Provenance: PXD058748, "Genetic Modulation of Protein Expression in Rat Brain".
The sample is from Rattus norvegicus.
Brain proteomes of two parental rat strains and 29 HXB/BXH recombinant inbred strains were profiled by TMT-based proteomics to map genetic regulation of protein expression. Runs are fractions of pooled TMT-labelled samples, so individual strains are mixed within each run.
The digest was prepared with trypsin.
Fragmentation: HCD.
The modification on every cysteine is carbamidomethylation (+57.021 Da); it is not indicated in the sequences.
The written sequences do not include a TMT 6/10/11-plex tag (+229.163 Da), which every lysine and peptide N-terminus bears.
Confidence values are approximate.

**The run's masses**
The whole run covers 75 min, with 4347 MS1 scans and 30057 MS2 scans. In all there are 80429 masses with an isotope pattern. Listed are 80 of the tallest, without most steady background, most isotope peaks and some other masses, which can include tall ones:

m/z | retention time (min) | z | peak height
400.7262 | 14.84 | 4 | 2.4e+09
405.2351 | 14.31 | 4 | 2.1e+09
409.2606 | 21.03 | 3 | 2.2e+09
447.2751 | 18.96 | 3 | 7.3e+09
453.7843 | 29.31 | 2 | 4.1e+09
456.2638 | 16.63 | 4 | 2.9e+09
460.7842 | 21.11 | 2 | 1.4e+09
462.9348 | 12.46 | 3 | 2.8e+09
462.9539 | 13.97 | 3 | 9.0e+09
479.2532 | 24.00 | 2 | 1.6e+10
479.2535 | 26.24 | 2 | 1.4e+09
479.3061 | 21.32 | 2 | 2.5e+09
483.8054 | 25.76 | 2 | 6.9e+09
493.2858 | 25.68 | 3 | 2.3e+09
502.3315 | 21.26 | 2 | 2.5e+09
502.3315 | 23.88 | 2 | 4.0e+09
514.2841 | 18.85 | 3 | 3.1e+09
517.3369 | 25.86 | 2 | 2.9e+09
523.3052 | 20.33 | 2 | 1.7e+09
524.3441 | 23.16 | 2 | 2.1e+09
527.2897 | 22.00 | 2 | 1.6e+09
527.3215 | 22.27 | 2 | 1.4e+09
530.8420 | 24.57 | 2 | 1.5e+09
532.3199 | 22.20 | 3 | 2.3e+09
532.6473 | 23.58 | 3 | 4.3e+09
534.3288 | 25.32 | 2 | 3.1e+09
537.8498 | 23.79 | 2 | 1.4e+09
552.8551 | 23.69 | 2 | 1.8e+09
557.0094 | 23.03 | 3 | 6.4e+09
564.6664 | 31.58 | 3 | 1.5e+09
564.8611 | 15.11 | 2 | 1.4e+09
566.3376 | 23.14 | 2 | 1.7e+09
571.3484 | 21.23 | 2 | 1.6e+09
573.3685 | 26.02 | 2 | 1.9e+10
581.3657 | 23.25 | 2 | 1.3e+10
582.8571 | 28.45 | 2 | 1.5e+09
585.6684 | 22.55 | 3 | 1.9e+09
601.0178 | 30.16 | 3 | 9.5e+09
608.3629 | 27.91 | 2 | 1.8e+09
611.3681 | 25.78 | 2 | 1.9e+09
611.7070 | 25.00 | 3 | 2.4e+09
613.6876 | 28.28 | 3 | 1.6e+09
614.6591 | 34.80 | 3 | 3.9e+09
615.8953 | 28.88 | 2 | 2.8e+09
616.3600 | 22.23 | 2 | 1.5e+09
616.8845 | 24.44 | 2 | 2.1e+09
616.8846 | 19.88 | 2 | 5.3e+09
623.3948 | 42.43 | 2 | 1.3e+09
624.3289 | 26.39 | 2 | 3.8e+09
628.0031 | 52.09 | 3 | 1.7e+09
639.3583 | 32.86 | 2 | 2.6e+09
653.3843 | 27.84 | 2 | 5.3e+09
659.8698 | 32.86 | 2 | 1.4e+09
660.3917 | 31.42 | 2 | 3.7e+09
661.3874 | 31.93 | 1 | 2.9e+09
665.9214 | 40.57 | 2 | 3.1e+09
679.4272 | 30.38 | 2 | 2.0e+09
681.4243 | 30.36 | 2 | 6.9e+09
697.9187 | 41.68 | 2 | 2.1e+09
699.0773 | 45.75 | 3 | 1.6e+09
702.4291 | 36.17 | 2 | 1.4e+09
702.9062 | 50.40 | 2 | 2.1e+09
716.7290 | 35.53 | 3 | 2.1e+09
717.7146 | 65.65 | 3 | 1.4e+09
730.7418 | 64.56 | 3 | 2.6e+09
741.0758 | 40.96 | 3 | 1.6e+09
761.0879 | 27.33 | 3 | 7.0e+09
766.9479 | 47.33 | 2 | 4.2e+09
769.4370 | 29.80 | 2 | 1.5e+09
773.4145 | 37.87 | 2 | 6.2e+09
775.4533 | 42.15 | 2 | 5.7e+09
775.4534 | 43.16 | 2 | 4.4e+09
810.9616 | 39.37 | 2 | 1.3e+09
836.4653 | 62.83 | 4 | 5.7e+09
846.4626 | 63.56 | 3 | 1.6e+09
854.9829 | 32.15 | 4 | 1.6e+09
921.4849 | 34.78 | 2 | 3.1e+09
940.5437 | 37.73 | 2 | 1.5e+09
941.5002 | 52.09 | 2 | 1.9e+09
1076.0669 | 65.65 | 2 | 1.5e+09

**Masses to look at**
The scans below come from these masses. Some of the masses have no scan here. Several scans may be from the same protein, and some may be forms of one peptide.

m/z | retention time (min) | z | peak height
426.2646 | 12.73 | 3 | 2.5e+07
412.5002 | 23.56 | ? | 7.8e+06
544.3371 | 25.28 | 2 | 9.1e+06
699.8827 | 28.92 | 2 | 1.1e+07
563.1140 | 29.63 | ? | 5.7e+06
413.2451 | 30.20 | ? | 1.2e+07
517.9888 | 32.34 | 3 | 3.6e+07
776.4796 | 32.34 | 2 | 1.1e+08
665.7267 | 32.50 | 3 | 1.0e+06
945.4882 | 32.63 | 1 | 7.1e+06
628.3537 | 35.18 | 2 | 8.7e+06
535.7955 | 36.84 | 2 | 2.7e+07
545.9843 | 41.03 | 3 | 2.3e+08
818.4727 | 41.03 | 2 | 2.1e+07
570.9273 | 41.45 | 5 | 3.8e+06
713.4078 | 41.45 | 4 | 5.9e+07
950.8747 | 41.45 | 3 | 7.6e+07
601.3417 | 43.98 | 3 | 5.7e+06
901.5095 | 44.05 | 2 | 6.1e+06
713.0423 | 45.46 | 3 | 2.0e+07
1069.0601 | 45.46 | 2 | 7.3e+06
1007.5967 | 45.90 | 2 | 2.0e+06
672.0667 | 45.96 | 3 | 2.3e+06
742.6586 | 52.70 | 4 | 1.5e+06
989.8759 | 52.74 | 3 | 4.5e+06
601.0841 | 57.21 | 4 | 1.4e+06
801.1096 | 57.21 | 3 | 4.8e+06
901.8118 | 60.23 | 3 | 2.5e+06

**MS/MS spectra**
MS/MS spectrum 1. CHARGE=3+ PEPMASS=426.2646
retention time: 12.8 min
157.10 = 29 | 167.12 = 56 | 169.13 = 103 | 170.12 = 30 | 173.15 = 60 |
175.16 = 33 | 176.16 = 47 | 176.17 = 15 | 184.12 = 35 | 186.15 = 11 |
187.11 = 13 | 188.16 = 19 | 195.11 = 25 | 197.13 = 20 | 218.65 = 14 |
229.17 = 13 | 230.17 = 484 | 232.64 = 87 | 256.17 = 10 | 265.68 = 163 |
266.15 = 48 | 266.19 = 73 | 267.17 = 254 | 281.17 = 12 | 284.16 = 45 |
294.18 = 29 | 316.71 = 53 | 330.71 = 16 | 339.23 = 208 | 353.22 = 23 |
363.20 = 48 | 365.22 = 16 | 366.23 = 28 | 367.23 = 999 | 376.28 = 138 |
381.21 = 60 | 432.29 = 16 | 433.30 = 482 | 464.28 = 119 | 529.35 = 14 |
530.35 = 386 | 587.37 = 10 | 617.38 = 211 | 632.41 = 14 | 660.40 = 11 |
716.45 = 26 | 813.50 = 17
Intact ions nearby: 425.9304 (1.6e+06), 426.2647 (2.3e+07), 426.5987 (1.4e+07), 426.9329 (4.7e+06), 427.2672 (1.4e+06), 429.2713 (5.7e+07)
Top candidate: HPPVSPGK
Match confidence: secure
Could also be: none
Protein: Ankyrin 2 (Ank2, A0A0G2KAS9)
Assigned peaks:
ion	m/z
int. PP-CO	167.12
int. PV-CO	169.13
b1²⁺	184.12
int. VS	187.11
int. PP	195.11
int. PV	197.13
intact tag	230.17
b2²⁺	232.64
y3²⁺	265.68
int. PVS-H2O	266.15
b3²⁺	281.17
int. PVS	284.16
int. PPV	294.18
b4²⁺	330.71
a1	339.23
b5-H2O²⁺	365.22
b1	367.23
y1	376.28
int. PPVS	381.21
y2	433.30
b2	464.28
y3	530.35
y4	617.38
a4	632.41
b4	660.40
y5	716.45
y6	813.50

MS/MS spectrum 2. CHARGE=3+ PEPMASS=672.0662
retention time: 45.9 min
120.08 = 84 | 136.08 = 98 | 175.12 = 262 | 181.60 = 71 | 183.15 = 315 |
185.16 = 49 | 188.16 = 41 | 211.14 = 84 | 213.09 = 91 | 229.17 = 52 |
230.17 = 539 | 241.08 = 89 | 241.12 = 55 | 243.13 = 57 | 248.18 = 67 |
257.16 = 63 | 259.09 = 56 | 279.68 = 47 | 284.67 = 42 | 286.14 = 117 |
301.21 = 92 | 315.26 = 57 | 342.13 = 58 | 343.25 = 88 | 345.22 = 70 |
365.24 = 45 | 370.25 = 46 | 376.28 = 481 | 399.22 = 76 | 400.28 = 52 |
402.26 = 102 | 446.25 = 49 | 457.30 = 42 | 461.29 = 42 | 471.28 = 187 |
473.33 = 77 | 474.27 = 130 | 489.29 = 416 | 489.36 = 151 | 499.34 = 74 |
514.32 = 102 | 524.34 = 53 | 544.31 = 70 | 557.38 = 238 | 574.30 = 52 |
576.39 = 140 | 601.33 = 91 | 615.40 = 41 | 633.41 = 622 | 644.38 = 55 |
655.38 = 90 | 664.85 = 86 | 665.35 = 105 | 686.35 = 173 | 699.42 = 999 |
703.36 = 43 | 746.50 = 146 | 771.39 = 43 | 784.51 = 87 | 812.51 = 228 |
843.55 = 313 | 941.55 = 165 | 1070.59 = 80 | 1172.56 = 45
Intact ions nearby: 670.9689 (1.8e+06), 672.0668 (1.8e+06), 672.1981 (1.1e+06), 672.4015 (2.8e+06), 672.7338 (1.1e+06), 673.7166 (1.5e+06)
Top candidate: ATSPLIEETPIGSIK
Match confidence: secure
Could also be: none
Protein: Ankyrin 2 (Ank2, A0A0G2KAS9)
Assigned peaks:
ion	m/z
int. PL-CO	183.15
int. PL	211.14
intact tag	230.17
int. EE-H2O	241.08
int. IE	243.13
int. EE	259.09
int. TSP	286.14
b1	301.21
y5-NH3²⁺	365.24
y1	376.28
int. TSPL	399.22
b2	402.26
a3	461.29
b3-H2O	471.28
b3	489.29
y2	489.36
y3	576.39
y4-H2O	615.40
y4	633.41
b5	699.42
y5	746.50
a6	784.51
b6	812.51
y6	843.55
b7	941.55
b8	1070.59

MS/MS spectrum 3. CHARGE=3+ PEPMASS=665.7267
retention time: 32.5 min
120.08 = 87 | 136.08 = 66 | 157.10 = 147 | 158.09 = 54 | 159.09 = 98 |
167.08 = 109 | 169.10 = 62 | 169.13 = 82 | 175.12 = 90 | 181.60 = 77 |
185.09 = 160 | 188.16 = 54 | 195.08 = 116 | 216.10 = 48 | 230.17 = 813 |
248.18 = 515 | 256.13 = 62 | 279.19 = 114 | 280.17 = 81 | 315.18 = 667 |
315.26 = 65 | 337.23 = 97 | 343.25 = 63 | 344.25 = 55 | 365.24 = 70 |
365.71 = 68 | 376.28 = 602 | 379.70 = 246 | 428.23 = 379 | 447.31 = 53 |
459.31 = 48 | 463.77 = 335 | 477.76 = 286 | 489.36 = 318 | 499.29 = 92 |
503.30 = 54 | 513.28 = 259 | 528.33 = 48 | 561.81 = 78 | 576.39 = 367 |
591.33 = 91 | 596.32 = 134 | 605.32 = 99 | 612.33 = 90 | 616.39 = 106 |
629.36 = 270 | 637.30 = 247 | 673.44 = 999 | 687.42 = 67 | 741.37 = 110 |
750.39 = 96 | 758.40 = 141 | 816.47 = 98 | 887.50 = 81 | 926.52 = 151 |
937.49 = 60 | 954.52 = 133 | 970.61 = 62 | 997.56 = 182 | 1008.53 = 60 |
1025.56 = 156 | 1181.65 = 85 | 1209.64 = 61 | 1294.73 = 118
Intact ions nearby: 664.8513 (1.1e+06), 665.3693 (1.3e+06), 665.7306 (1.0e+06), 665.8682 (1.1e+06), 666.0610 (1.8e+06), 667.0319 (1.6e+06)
Top candidate: RQDEPVAPSIPSLK
Match confidence: secure
Could also be: none
Protein: R3H domain and coiled-coil containing 1 (R3hcc1, F1LZB0)
Assigned peaks:
ion	m/z
int. PS-CO	157.10
int. PS-H2O	167.08
int. AP	169.10
int. PS	185.09
intact tag	230.17
int. APS	256.13
b3²⁺	315.18
y4²⁺	337.23
y1	376.28
b4²⁺	379.70
b5²⁺	428.23
b6²⁺	477.76
y2	489.36
b7²⁺	513.28
b8²⁺	561.81
y3	576.39
b9-H2O²⁺	596.32
b9²⁺	605.32
b3-NH3	612.33
b3	629.36
y4	673.44
b4-NH3	741.37
b4	758.40
a6	926.52
b6-NH3	937.49
b6	954.52
y7	970.61
a7	997.56
b7-NH3	1008.53
b7	1025.56
a9	1181.65
b9	1209.64

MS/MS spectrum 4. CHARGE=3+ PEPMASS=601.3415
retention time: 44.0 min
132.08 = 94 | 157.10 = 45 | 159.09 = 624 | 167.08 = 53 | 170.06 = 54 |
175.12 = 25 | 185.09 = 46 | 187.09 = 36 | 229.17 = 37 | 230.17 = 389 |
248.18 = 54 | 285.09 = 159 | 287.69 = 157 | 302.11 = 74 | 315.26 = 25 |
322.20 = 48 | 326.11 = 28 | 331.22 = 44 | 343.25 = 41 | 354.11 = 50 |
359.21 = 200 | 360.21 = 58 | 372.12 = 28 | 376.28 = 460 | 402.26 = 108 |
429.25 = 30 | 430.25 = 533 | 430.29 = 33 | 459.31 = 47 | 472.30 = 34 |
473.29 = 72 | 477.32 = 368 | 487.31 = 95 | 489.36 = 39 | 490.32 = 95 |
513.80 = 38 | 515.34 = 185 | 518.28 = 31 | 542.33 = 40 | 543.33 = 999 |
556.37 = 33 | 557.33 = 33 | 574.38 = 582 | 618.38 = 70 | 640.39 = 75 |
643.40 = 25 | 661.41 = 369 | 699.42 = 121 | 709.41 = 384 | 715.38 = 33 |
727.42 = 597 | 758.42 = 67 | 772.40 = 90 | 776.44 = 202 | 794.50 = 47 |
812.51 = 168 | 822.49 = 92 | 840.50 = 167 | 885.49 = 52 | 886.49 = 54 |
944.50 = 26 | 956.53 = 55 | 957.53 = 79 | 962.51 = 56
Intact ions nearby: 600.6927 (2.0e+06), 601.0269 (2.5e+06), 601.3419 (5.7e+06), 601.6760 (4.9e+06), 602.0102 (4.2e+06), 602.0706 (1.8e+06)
Top candidate: EALPSIWDSPTK
Match confidence: secure
Could also be: none
Protein: Dolichyl-phosphate beta-glucosyltransferase (Alg5, A6JVD5)
Assigned peaks:
ion	m/z
int. PS-CO	157.10
Imm-W	159.09
int. PS-H2O	167.08
int. PS	185.09
intact tag	230.17
y3²⁺	287.69
int. WD	302.11
y4-H2O²⁺	322.20
a1	331.22
b1	359.21
y1	376.28
a2	402.26
b2	430.25
y2-H2O	459.31
y2	477.32
a3	515.34
b3	543.33
y3-H2O	556.37
y3	574.38
b4	640.39
y4-H2O	643.40
y4	661.41
a5	699.42
b5-H2O	709.41
b5	727.42
y5-H2O	758.42
y5	776.44
a6	812.51
b6-H2O	822.49
b6	840.50
y6-H2O	944.50
y6	962.51

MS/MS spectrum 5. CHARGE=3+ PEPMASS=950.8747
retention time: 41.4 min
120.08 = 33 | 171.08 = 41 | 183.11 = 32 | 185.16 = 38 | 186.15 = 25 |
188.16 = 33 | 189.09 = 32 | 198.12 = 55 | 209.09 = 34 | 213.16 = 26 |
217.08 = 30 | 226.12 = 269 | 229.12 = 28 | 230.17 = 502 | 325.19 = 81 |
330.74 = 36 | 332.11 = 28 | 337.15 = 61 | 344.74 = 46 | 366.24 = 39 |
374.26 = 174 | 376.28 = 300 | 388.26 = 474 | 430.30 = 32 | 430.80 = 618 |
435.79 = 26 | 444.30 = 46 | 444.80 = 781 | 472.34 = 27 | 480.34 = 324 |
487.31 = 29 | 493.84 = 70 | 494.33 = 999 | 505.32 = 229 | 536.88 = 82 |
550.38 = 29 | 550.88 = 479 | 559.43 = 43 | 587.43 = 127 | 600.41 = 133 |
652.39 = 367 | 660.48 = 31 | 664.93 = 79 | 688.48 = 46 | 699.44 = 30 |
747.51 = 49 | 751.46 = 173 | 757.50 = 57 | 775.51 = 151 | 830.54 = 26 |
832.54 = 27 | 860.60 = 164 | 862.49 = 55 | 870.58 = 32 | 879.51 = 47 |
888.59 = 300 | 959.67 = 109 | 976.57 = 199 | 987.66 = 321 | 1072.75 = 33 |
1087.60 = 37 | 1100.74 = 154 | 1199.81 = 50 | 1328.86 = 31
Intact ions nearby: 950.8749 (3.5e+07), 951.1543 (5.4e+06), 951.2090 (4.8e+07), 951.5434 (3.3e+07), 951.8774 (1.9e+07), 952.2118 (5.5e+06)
Top candidate: KTSLVIVESTDDQPQVFEK
Match confidence: secure
Could also be: none
Protein: Ankyrin 2 (Ank2, A0A0G2KAS9)
Assigned peaks:
ion	m/z
Imm-F	120.08
int. TS-H2O	171.08
int. LV-CO	185.16
int. TS	189.09
int. QP-CO	198.12
int. LV	213.16
int. ES	217.08
int. QP	226.12
int. VE	229.12
intact tag	230.17
int. PQV	325.19
int. TDD	332.11
b2²⁺	344.74
y1	376.28
b3²⁺	388.26
b4-H2O²⁺	435.79
b4²⁺	444.80
y2-H2O	487.31
b5²⁺	494.33
y2	505.32
b6²⁺	550.88
a1	559.43
b1	587.43
b7²⁺	600.41
y3	652.39
a2	660.48
b8²⁺	664.93
b2	688.48
b9-H2O²⁺	699.44
a3	747.51
y4	751.46
b3-H2O	757.50
b3	775.51
a4	860.60
y5-NH3	862.49
b4-H2O	870.58
y5	879.51
b4	888.59
a5	959.67
y6	976.57
b5	987.66
a6	1072.75
y7-NH3	1087.60
b6	1100.74
b7	1199.81
b8	1328.86

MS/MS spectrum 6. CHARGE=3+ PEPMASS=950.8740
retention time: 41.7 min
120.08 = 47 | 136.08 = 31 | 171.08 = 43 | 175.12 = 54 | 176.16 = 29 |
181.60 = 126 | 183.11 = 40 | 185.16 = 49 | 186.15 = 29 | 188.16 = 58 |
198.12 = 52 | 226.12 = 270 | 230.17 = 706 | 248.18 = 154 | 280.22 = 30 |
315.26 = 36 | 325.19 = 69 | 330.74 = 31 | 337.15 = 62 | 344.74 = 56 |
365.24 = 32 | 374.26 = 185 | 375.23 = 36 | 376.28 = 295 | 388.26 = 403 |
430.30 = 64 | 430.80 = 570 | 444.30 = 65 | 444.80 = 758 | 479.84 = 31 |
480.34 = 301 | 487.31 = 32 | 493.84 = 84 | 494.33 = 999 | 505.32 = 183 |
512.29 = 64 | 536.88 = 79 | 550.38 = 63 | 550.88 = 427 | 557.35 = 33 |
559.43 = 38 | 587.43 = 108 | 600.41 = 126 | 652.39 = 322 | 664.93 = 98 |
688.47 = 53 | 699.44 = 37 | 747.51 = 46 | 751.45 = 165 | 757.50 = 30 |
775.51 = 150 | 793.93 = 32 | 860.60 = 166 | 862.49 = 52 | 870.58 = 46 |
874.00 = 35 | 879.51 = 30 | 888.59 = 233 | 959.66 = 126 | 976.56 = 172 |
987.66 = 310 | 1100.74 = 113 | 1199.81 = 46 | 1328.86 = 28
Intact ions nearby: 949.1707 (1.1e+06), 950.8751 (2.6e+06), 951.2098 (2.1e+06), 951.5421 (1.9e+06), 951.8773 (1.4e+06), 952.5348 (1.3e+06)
The same precursor as scan 5 and at about the same time. Shared peaks include that scan's b8, b8²⁺, y1, y2, y3, y4, y5 and y6.
Top candidate: KTSLVIVESTDDQPQVFEK
Match confidence: secure
Could also be: none
Protein: Ankyrin 2 (Ank2, A0A0G2KAS9)
Assigned peaks:
ion	m/z
Imm-F	120.08
int. QP-CO	198.12
int. QP	226.12
intact tag	230.17
int. PQV	325.19
b2²⁺	344.74
y1	376.28
b3²⁺	388.26
b4²⁺	444.80
y2-H2O	487.31
b5²⁺	494.33
y2	505.32
b6²⁺	550.88
a1	559.43
b1	587.43
b7²⁺	600.41
y3	652.39
b8²⁺	664.93
b2	688.47
b9-H2O²⁺	699.44
a3	747.51
y4	751.45
b3-H2O	757.50
b3	775.51
a4	860.60
y5-NH3	862.49
b4-H2O	870.58
b12²⁺	874.00
y5	879.51
b4	888.59
a5	959.66
y6	976.56
b5	987.66
b6	1100.74
b7	1199.81
b8	1328.86

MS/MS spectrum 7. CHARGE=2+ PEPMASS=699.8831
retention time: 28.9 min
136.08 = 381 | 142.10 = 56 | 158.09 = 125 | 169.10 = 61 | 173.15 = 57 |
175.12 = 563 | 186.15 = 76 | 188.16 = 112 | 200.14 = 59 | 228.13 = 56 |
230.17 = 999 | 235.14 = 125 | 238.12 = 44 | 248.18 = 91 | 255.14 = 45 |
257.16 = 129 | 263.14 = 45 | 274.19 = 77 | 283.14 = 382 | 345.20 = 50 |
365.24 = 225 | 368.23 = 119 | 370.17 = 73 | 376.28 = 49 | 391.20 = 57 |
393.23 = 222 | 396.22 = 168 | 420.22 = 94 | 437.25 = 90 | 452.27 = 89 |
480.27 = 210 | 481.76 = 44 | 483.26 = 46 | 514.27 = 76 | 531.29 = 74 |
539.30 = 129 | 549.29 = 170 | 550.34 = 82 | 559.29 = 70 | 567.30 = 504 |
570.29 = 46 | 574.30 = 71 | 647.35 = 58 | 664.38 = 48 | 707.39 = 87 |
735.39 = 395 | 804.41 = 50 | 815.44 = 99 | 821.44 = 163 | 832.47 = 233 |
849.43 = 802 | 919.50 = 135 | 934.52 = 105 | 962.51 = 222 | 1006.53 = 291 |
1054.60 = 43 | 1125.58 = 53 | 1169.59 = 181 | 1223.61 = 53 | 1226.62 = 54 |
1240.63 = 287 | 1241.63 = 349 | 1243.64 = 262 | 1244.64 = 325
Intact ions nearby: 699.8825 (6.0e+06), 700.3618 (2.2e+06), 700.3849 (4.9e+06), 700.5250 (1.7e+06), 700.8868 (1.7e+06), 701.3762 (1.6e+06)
Top candidate: YSSPANLYVR
Match confidence: secure
Could also be: none
Protein: Receptor-type tyrosine-protein phosphatase S (Ptprs, Q64605)
Assigned peaks:
ion	m/z
Imm-Y	136.08
y1-NH3	158.09
int. PA	169.10
y1	175.12
int. NL-CO	200.14
int. NL	228.13
intact tag	230.17
int. YV-CO	235.14
y2-NH3	257.16
int. YV	263.14
y2	274.19
int. PAN	283.14
a1	365.24
int. SPAN	370.17
int. NLY	391.20
b1	393.23
int. PANL	396.22
y3-NH3	420.22
y3	437.25
a2	452.27
b2	480.27
a3	539.30
b3-H2O	549.29
y4	550.34
int. PANLY	559.29
b3	567.30
y5-NH3	647.35
y5	664.38
a5	707.39
b5	735.39
y7-NH3	815.44
a6	821.44
y7	832.47
b6	849.43
y8	919.50
a7	934.52
b7	962.51
y9	1006.53
b8	1125.58

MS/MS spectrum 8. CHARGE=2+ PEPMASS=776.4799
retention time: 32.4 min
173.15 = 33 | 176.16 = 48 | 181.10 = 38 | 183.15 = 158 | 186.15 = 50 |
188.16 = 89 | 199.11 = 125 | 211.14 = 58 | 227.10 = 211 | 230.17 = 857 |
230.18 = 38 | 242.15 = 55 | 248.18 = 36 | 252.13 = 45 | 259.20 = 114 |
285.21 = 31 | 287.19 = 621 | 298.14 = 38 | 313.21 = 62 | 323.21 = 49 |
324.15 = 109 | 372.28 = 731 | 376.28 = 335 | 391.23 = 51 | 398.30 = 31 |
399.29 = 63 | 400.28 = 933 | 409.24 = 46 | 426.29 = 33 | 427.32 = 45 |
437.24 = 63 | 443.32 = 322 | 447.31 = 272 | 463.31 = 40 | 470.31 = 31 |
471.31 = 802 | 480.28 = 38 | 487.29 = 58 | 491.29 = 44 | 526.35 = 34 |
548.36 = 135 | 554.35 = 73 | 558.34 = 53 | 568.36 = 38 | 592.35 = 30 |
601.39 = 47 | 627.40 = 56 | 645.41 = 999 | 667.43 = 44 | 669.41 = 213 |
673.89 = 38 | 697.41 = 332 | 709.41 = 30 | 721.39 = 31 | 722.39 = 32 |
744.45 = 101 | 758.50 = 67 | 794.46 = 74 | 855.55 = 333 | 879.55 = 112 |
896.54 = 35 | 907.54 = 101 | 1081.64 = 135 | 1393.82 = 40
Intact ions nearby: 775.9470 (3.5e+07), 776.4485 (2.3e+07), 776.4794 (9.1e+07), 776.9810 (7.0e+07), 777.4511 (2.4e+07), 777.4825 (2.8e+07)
Top candidate: GLAPEPLPTAK
Match confidence: secure
Could also be: none
Protein: Ankyrin 2 (Ank2, A0A0G2KAS9)
Assigned peaks:
ion	m/z
int. PT-H2O	181.10
int. PL-CO	183.15
int. PT	199.11
int. PL	211.14
int. PE	227.10
intact tag	230.17
a1	259.20
b1	287.19
int. APE	298.14
int. PEP	324.15
a2	372.28
y1	376.28
b2	400.28
int. PLPT	409.24
int. PEPL	437.24
a3	443.32
y2	447.31
b3	471.31
int. PLPTA	480.28
y3	548.36
b4	568.36
y4-H2O	627.40
y4	645.41
a5	669.41
b5	697.41
y5	758.50
b6	794.46
y6	855.55
a7	879.55
b7	907.54
y8	1081.64

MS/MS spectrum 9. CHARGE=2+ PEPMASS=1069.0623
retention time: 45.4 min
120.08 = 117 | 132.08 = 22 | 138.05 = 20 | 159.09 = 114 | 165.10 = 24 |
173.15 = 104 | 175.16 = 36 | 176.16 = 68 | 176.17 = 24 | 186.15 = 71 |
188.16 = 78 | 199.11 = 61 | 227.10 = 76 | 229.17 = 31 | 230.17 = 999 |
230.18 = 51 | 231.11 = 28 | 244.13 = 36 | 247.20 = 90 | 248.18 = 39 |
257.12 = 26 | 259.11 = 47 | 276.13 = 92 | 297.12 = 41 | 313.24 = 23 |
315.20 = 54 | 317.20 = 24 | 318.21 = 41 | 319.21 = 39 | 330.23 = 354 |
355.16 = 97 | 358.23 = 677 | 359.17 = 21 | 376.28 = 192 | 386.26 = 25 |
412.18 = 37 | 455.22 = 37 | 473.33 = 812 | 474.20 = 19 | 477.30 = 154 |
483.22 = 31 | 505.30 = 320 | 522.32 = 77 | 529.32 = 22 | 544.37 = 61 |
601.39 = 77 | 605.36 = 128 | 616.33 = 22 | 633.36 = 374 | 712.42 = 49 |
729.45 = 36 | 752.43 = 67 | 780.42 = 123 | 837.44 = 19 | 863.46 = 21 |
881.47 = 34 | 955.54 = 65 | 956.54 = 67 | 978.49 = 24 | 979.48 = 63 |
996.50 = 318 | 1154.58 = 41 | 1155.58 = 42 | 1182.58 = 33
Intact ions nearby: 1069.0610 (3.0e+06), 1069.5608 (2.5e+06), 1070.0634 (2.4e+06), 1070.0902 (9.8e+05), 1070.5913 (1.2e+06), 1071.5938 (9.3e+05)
Top candidate: QFQFTDWPEQGAPK
Match confidence: secure
Could also be: none
Protein: Receptor-type tyrosine-protein phosphatase S (Ptprs, Q64605)
Assigned peaks:
ion	m/z
Imm-F	120.08
Imm-W	159.09
int. PE-CO	199.11
int. PE	227.10
intact tag	230.17
int. QGA	257.12
int. FQ	276.13
a1	330.23
int. PEQ	355.16
b1	358.23
y1	376.28
int. PEQG	412.18
y2	473.33
a2	477.30
int. PEQGA	483.22
b2	505.30
y3	544.37
y4	601.39
a3	605.36
b3-NH3	616.33
b3	633.36
y5-NH3	712.42
y5	729.45
a4	752.43
b4	780.42
b5-H2O	863.46
b5	881.47
y7	955.54
y7 isotope	956.54
b6-H2O	978.49
b6-NH3	979.48
b6	996.50
a7	1154.58
a7 isotope	1155.58
b7	1182.58

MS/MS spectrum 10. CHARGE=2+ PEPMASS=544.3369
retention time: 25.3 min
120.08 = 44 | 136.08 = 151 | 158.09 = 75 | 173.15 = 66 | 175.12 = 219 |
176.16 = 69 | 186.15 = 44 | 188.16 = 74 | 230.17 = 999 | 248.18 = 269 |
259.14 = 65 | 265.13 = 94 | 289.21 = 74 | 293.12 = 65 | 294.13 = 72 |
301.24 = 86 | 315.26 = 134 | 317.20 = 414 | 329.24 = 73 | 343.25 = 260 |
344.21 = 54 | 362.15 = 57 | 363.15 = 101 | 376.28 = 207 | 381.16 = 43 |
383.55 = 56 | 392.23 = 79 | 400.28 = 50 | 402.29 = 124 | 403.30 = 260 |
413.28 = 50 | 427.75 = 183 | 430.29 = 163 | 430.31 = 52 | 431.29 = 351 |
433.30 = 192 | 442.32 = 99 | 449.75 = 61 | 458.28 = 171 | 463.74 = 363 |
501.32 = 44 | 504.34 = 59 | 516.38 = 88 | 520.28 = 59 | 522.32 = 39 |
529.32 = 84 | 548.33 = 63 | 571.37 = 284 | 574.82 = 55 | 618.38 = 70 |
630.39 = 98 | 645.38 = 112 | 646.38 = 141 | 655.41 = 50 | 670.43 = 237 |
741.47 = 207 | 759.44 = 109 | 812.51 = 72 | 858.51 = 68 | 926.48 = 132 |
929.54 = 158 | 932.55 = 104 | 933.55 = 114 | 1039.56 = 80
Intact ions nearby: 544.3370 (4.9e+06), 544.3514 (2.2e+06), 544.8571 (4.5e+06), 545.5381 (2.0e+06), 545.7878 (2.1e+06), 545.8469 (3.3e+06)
Top candidate: VELVAATR
Match confidence: secure
Could also be: none
Protein: Protein tweety homolog 1 (Ttyh1, P0C5X8)
Assigned peaks:
ion	m/z
y1-NH3	158.09
y1	175.12
intact tag	230.17
y2-NH3	259.14
a1	301.24
b1	329.24
a2	430.29
b2	458.28
b3	571.37
y6	630.39
b4	670.43
b5	741.47
y7	759.44
b6	812.51

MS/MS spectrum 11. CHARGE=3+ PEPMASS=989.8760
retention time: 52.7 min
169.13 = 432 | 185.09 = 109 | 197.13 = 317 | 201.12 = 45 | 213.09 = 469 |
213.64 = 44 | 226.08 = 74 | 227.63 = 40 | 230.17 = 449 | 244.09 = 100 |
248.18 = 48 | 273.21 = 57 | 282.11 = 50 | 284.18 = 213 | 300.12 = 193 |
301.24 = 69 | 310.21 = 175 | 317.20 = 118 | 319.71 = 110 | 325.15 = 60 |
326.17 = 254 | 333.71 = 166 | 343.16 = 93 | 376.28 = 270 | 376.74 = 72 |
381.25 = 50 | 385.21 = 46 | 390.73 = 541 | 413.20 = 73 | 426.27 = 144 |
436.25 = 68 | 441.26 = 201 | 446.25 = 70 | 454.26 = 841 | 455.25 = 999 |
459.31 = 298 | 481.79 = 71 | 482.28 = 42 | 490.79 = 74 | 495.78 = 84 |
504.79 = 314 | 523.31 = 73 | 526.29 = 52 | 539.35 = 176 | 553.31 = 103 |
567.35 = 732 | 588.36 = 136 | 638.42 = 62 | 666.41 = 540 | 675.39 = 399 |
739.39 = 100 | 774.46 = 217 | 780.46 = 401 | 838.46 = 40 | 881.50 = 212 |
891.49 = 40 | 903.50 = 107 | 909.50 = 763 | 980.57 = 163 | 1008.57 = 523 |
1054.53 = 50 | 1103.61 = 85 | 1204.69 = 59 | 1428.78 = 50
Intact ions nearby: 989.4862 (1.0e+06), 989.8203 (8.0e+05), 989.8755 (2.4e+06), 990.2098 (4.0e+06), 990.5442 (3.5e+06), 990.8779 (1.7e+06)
Top candidate: SHLVNEVPVLASPDLLSEVSEM[+15.9949]K
Match confidence: secure
Could also be: none
Protein: Ankyrin 2 (Ank2, A0A0G2KAS9)
Assigned peaks:
ion	m/z
int. VP-CO	169.13
int. SP	185.09
int. VP	197.13
int. LS	201.12
int. PD	213.09
int. NE-H2O	226.08
b2²⁺	227.63
intact tag	230.17
int. NE	244.09
int. SPD-H2O	282.11
b3²⁺	284.18
int. SPD	300.12
int. PVL	310.21
b1	317.20
int. VNE-H2O	325.15
int. EVP	326.17
b4²⁺	333.71
int. VNE	343.16
y1	376.28
int. PVLA	381.25
b5²⁺	390.73
int. SPDL	413.20
a2	426.27
b2-H2O	436.25
b6-H2O²⁺	446.25
b2	454.26
b6²⁺	455.25
y2-CH4SO	459.31
b7-H2O²⁺	495.78
b7²⁺	504.79
y2	523.31
int. PDLLS	526.29
a3	539.35
b8²⁺	553.31
b3	567.35
y3-CH4SO	588.36
a4	638.42
b4	666.41
y4-CH4SO	675.39
y4	739.39
y5-CH4SO	774.46
b5	780.46
y5	838.46
a6	881.50
b6-H2O	891.49
y6-CH4SO	903.50
b6	909.50
a7	980.57
b7	1008.57
y7	1054.53
y8-CH4SO	1103.61
b9	1204.69
y11-CH4SO	1428.78

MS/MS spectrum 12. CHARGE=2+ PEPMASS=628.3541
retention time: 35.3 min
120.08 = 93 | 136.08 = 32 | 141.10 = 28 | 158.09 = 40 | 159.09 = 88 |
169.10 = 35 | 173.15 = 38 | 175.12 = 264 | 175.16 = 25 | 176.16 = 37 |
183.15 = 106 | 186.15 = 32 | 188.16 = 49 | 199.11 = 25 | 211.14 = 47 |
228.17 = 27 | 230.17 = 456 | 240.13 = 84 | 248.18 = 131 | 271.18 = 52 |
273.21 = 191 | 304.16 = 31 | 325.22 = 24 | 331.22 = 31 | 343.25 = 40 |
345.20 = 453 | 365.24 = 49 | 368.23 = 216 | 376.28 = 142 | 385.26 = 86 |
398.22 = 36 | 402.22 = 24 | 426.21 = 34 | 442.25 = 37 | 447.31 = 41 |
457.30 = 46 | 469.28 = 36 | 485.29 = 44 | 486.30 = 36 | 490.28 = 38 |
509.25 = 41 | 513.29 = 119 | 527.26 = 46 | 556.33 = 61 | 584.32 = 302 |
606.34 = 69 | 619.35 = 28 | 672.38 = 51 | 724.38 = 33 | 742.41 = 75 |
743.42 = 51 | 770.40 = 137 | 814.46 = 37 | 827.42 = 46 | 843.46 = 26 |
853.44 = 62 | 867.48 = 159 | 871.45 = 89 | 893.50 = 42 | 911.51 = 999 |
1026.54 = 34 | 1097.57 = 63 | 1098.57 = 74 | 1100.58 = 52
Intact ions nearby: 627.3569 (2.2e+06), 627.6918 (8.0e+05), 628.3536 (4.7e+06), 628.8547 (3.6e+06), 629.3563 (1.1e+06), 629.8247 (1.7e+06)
Top candidate: DPAAWTPLR
Match confidence: secure
Could also be: none
Protein: Hyaluronan and proteoglycan link protein 4 (Hapln4, A0ABK0LGA2)
Assigned peaks:
ion	m/z
int. PA-CO	141.10
y1-NH3	158.09
Imm-W	159.09
int. PA	169.10
y1	175.12
int. PL-CO	183.15
int. TP	199.11
int. PL	211.14
intact tag	230.17
int. PAA	240.13
y2-NH3	271.18
b1	345.20
y3-NH3	368.23
y3	385.26
int. PAAW	426.21
b2	442.25
y4-NH3	469.28
a3	485.29
y4	486.30
b3	513.29
int. PAAWT	527.26
a4	556.33
b4	584.32
p-H2O²⁺	619.35
y5	672.38
a5	742.41
y6	743.42
b5	770.40
y7	814.46
a6	843.46
b6-H2O	853.44
b6	871.45
y8-H2O	893.50
y8	911.51

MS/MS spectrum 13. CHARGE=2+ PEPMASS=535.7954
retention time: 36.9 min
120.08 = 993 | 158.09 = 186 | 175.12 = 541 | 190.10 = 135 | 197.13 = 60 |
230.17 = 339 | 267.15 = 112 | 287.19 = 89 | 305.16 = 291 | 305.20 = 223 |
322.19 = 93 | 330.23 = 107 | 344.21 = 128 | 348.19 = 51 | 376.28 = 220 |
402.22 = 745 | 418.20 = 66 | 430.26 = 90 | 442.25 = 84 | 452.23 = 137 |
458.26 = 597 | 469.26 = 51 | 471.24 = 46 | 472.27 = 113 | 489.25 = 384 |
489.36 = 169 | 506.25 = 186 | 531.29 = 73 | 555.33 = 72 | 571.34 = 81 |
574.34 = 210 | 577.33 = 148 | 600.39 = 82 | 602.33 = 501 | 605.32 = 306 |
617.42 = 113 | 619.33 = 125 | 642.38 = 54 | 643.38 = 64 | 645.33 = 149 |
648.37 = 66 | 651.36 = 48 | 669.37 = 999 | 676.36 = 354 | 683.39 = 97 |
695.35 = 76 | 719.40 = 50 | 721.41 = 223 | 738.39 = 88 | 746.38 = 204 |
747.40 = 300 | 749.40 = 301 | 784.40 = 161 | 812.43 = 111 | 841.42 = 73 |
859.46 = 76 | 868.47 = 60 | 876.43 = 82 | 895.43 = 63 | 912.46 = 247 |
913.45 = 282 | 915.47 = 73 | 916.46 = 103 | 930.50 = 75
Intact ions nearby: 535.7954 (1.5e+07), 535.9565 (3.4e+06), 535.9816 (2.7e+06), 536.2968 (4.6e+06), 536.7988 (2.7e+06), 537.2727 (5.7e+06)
Top candidate: no confident match

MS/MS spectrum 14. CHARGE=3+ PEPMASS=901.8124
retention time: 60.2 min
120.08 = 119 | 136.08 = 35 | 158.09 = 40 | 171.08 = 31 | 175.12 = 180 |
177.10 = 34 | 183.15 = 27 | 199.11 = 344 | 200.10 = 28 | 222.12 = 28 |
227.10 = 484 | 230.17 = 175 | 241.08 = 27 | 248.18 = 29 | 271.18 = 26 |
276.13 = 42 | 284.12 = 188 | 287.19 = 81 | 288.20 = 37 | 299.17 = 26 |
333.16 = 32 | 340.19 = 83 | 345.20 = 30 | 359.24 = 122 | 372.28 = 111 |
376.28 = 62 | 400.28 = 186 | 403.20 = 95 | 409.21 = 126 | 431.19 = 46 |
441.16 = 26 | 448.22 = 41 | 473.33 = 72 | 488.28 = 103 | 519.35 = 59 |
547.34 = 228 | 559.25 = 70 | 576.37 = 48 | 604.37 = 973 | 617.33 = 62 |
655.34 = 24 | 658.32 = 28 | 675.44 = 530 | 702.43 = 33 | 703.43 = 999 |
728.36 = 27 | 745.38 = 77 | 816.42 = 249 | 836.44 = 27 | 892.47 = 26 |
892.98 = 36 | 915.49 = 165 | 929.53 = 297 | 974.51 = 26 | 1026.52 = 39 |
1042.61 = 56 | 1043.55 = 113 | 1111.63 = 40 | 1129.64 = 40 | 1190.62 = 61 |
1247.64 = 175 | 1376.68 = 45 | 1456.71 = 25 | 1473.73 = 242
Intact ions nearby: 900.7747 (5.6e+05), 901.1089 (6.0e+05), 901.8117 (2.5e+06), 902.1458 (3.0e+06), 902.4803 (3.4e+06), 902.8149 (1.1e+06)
Top candidate: GLFGVPELSTPEGFQVAQEEALR
Match confidence: secure
Could also be: none
Protein: Mitochondrial intermediate peptidase (Mipep, Q01992)
Assigned peaks:
ion	m/z
Imm-F	120.08
y1-NH3	158.09
y1	175.12
int. TP	199.11
int. AQ	200.10
int. PE	227.10
intact tag	230.17
y2-NH3	271.18
int. FQ	276.13
int. PEG	284.12
b1	287.19
y2	288.20
int. QVA	299.17
int. GFQ	333.16
int. PEL	340.19
y3	359.24
a2	372.28
b2	400.28
int. PEGF	431.19
y4	488.28
a3	519.35
b3	547.34
int. PEGFQ	559.25
a4	576.37
b4	604.37
y5	617.33
int. PEGFQV	658.32
a5	675.44
b5	703.43
y6-NH3	728.36
y6	745.38
y7	816.42
y8	915.49
b7	929.53
y9-NH3	1026.52
b8	1042.61
y9	1043.55
b9-H2O	1111.63
b9	1129.64
y10	1190.62
y11	1247.64
y12	1376.68
y13-NH3	1456.71
y13	1473.73

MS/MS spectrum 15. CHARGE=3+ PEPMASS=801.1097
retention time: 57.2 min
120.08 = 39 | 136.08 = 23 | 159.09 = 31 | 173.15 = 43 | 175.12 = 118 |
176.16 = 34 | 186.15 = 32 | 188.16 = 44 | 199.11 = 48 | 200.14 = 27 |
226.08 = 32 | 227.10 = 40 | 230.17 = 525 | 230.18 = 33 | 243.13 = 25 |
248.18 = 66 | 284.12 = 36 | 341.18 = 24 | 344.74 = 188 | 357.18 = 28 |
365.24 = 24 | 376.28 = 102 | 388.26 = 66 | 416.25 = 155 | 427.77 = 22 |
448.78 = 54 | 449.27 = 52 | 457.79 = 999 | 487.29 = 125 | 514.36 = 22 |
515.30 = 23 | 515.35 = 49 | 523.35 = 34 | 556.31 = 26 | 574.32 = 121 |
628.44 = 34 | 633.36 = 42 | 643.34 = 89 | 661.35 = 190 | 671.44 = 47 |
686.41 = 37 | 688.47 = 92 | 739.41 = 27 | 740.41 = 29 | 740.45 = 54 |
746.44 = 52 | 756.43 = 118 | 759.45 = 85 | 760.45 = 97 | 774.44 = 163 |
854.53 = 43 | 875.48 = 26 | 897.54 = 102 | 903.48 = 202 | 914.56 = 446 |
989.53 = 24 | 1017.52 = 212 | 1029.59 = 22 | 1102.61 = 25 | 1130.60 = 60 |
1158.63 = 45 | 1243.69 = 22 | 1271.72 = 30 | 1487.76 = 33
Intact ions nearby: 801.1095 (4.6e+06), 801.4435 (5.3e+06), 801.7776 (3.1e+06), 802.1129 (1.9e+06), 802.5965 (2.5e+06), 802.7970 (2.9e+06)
Top candidate: WASSLENLLEDPEGVKR
Match confidence: secure
Could also be: none
Protein: Regulator of G-protein signaling 10 (Rgs10, P49806)
Assigned peaks:
ion	m/z
Imm-W	159.09
y1	175.12
int. PE-CO	199.11
int. PE	227.10
intact tag	230.17
int. LE	243.13
int. PEG	284.12
y4²⁺	344.74
int. LEN	357.18
a1	388.26
b1	416.25
y6-H2O²⁺	448.78
y6-NH3²⁺	449.27
y6²⁺	457.79
b2	487.29
int. GVK	514.36
y7²⁺	515.30
y2-NH3	515.35
b3-H2O	556.31
b3	574.32
a4	633.36
b4-H2O	643.34
b4	661.35
y4-NH3	671.44
y4	688.47
int. PEGVK	740.45
a5	746.44
b5	774.44
a6	875.48
y6-NH3	897.54
b6	903.48
y6	914.56
a7	989.53
b7	1017.52
y7	1029.59
a8	1102.61
b8	1130.60
y8	1158.63
b9	1243.69
y9	1271.72
b11	1487.76

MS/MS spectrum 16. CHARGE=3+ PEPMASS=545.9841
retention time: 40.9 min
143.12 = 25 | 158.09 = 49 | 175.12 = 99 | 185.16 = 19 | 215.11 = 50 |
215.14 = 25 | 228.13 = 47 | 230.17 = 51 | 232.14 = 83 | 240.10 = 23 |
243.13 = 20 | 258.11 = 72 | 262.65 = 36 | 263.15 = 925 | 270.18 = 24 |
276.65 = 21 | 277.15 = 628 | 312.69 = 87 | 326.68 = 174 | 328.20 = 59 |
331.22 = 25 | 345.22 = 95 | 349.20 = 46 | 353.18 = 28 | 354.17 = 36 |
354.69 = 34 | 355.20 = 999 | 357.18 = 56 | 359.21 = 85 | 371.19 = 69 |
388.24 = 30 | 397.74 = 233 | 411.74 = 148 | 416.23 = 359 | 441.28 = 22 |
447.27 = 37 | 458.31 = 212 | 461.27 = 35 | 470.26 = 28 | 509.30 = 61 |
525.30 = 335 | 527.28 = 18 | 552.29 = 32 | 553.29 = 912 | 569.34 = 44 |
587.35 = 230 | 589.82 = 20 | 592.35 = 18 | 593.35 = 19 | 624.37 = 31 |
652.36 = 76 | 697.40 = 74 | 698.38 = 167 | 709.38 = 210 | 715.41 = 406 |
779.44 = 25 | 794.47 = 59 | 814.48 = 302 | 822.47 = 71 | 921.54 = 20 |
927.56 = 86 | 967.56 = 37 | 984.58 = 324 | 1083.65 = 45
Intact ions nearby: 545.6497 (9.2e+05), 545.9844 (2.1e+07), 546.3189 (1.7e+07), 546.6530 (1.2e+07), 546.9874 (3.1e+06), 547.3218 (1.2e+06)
Top candidate: EGHVGLVQELLGR
Match confidence: secure
Could also be: none
Protein: Ankyrin 2 (Ank2, A0A0G2KAS9)
Assigned peaks:
ion	m/z
y1-NH3	158.09
y1	175.12
y2-NH3	215.11
int. EL-CO	215.14
int. VQ	228.13
intact tag	230.17
y2	232.14
int. QE-H2O	240.10
int. EL	243.13
int. QE	258.11
int. VGL	270.18
b3²⁺	277.15
b4²⁺	326.68
y3-NH3	328.20
a1	331.22
y3	345.22
y6-H2O²⁺	349.20
int. QEL-H2O	353.18
b5²⁺	355.20
int. VQE	357.18
b1	359.21
int. QEL	371.19
a2	388.24
b6²⁺	411.74
b2	416.23
y4-NH3	441.28
y4	458.31
b7²⁺	461.27
int. LVQE	470.26
b8²⁺	525.30
b3	553.29
y5-H2O	569.34
y5	587.35
b9²⁺	589.82
a4	624.37
b4	652.36
y6-H2O	697.40
y6-NH3	698.38
b5	709.38
y6	715.41
a6	794.47
y7	814.48
b6	822.47
b7	921.54
y8	927.56
y9-NH3	967.56
y9	984.58
y10	1083.65

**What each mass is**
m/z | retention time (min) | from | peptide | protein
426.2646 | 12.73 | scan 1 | HPPVSPGK | Ank2
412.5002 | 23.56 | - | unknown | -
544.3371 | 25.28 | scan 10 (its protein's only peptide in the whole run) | VELVAATR | Ttyh1 (rests on one peptide)
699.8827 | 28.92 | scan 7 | YSSPANLYVR | Ptprs
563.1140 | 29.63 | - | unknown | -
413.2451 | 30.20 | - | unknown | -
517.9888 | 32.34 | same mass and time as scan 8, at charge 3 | GLAPEPLPTAK | Ank2
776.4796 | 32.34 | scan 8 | GLAPEPLPTAK | Ank2
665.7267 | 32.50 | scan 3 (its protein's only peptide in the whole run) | RQDEPVAPSIPSLK | R3hcc1 (rests on one peptide)
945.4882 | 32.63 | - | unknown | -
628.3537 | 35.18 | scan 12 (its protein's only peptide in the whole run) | DPAAWTPLR | Hapln4 (rests on one peptide)
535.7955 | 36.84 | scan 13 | unknown | -
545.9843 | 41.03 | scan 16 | EGHVGLVQELLGR | Ank2
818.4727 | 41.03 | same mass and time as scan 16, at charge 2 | EGHVGLVQELLGR | Ank2
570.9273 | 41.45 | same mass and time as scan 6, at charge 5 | KTSLVIVESTDDQPQVFEK | Ank2
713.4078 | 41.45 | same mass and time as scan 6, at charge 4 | KTSLVIVESTDDQPQVFEK | Ank2
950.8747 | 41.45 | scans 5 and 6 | KTSLVIVESTDDQPQVFEK | Ank2
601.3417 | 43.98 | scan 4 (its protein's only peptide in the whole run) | EALPSIWDSPTK | Alg5 (rests on one peptide)
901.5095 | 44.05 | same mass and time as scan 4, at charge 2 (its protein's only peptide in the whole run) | EALPSIWDSPTK | Alg5 (rests on one peptide)
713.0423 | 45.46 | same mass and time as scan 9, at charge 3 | QFQFTDWPEQGAPK | Ptprs
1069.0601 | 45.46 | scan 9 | QFQFTDWPEQGAPK | Ptprs
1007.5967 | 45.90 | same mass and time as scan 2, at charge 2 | ATSPLIEETPIGSIK | Ank2
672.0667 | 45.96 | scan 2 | ATSPLIEETPIGSIK | Ank2
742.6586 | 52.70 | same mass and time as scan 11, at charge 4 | SHLVNEVPVLASPDLLSEVSEM[+15.9949]K | Ank2
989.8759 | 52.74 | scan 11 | SHLVNEVPVLASPDLLSEVSEM[+15.9949]K | Ank2
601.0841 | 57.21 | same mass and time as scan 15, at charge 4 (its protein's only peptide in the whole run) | WASSLENLLEDPEGVKR | Rgs10 (rests on one peptide)
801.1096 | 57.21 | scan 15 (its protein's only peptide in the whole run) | WASSLENLLEDPEGVKR | Rgs10 (rests on one peptide)
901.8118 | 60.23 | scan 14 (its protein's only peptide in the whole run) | GLFGVPELSTPEGFQVAQEEALR | Mipep (rests on one peptide)

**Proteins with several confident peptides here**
- Scans 1, 2, 5, 6, 8, 11 and 16: 6 peptides of Ankyrin 2 (Ank2, A0A0G2KAS9). These scans cover residues 89-101, 1504-1526, 1757-1782, 1933-1940 and 3838-3856 of its 4013 residues.
- Scans 7 and 9: 2 peptides of Receptor-type tyrosine-protein phosphatase S (Ptprs, Q64605). These scans cover residues 217-226 and 1797-1810 of its 1907 residues.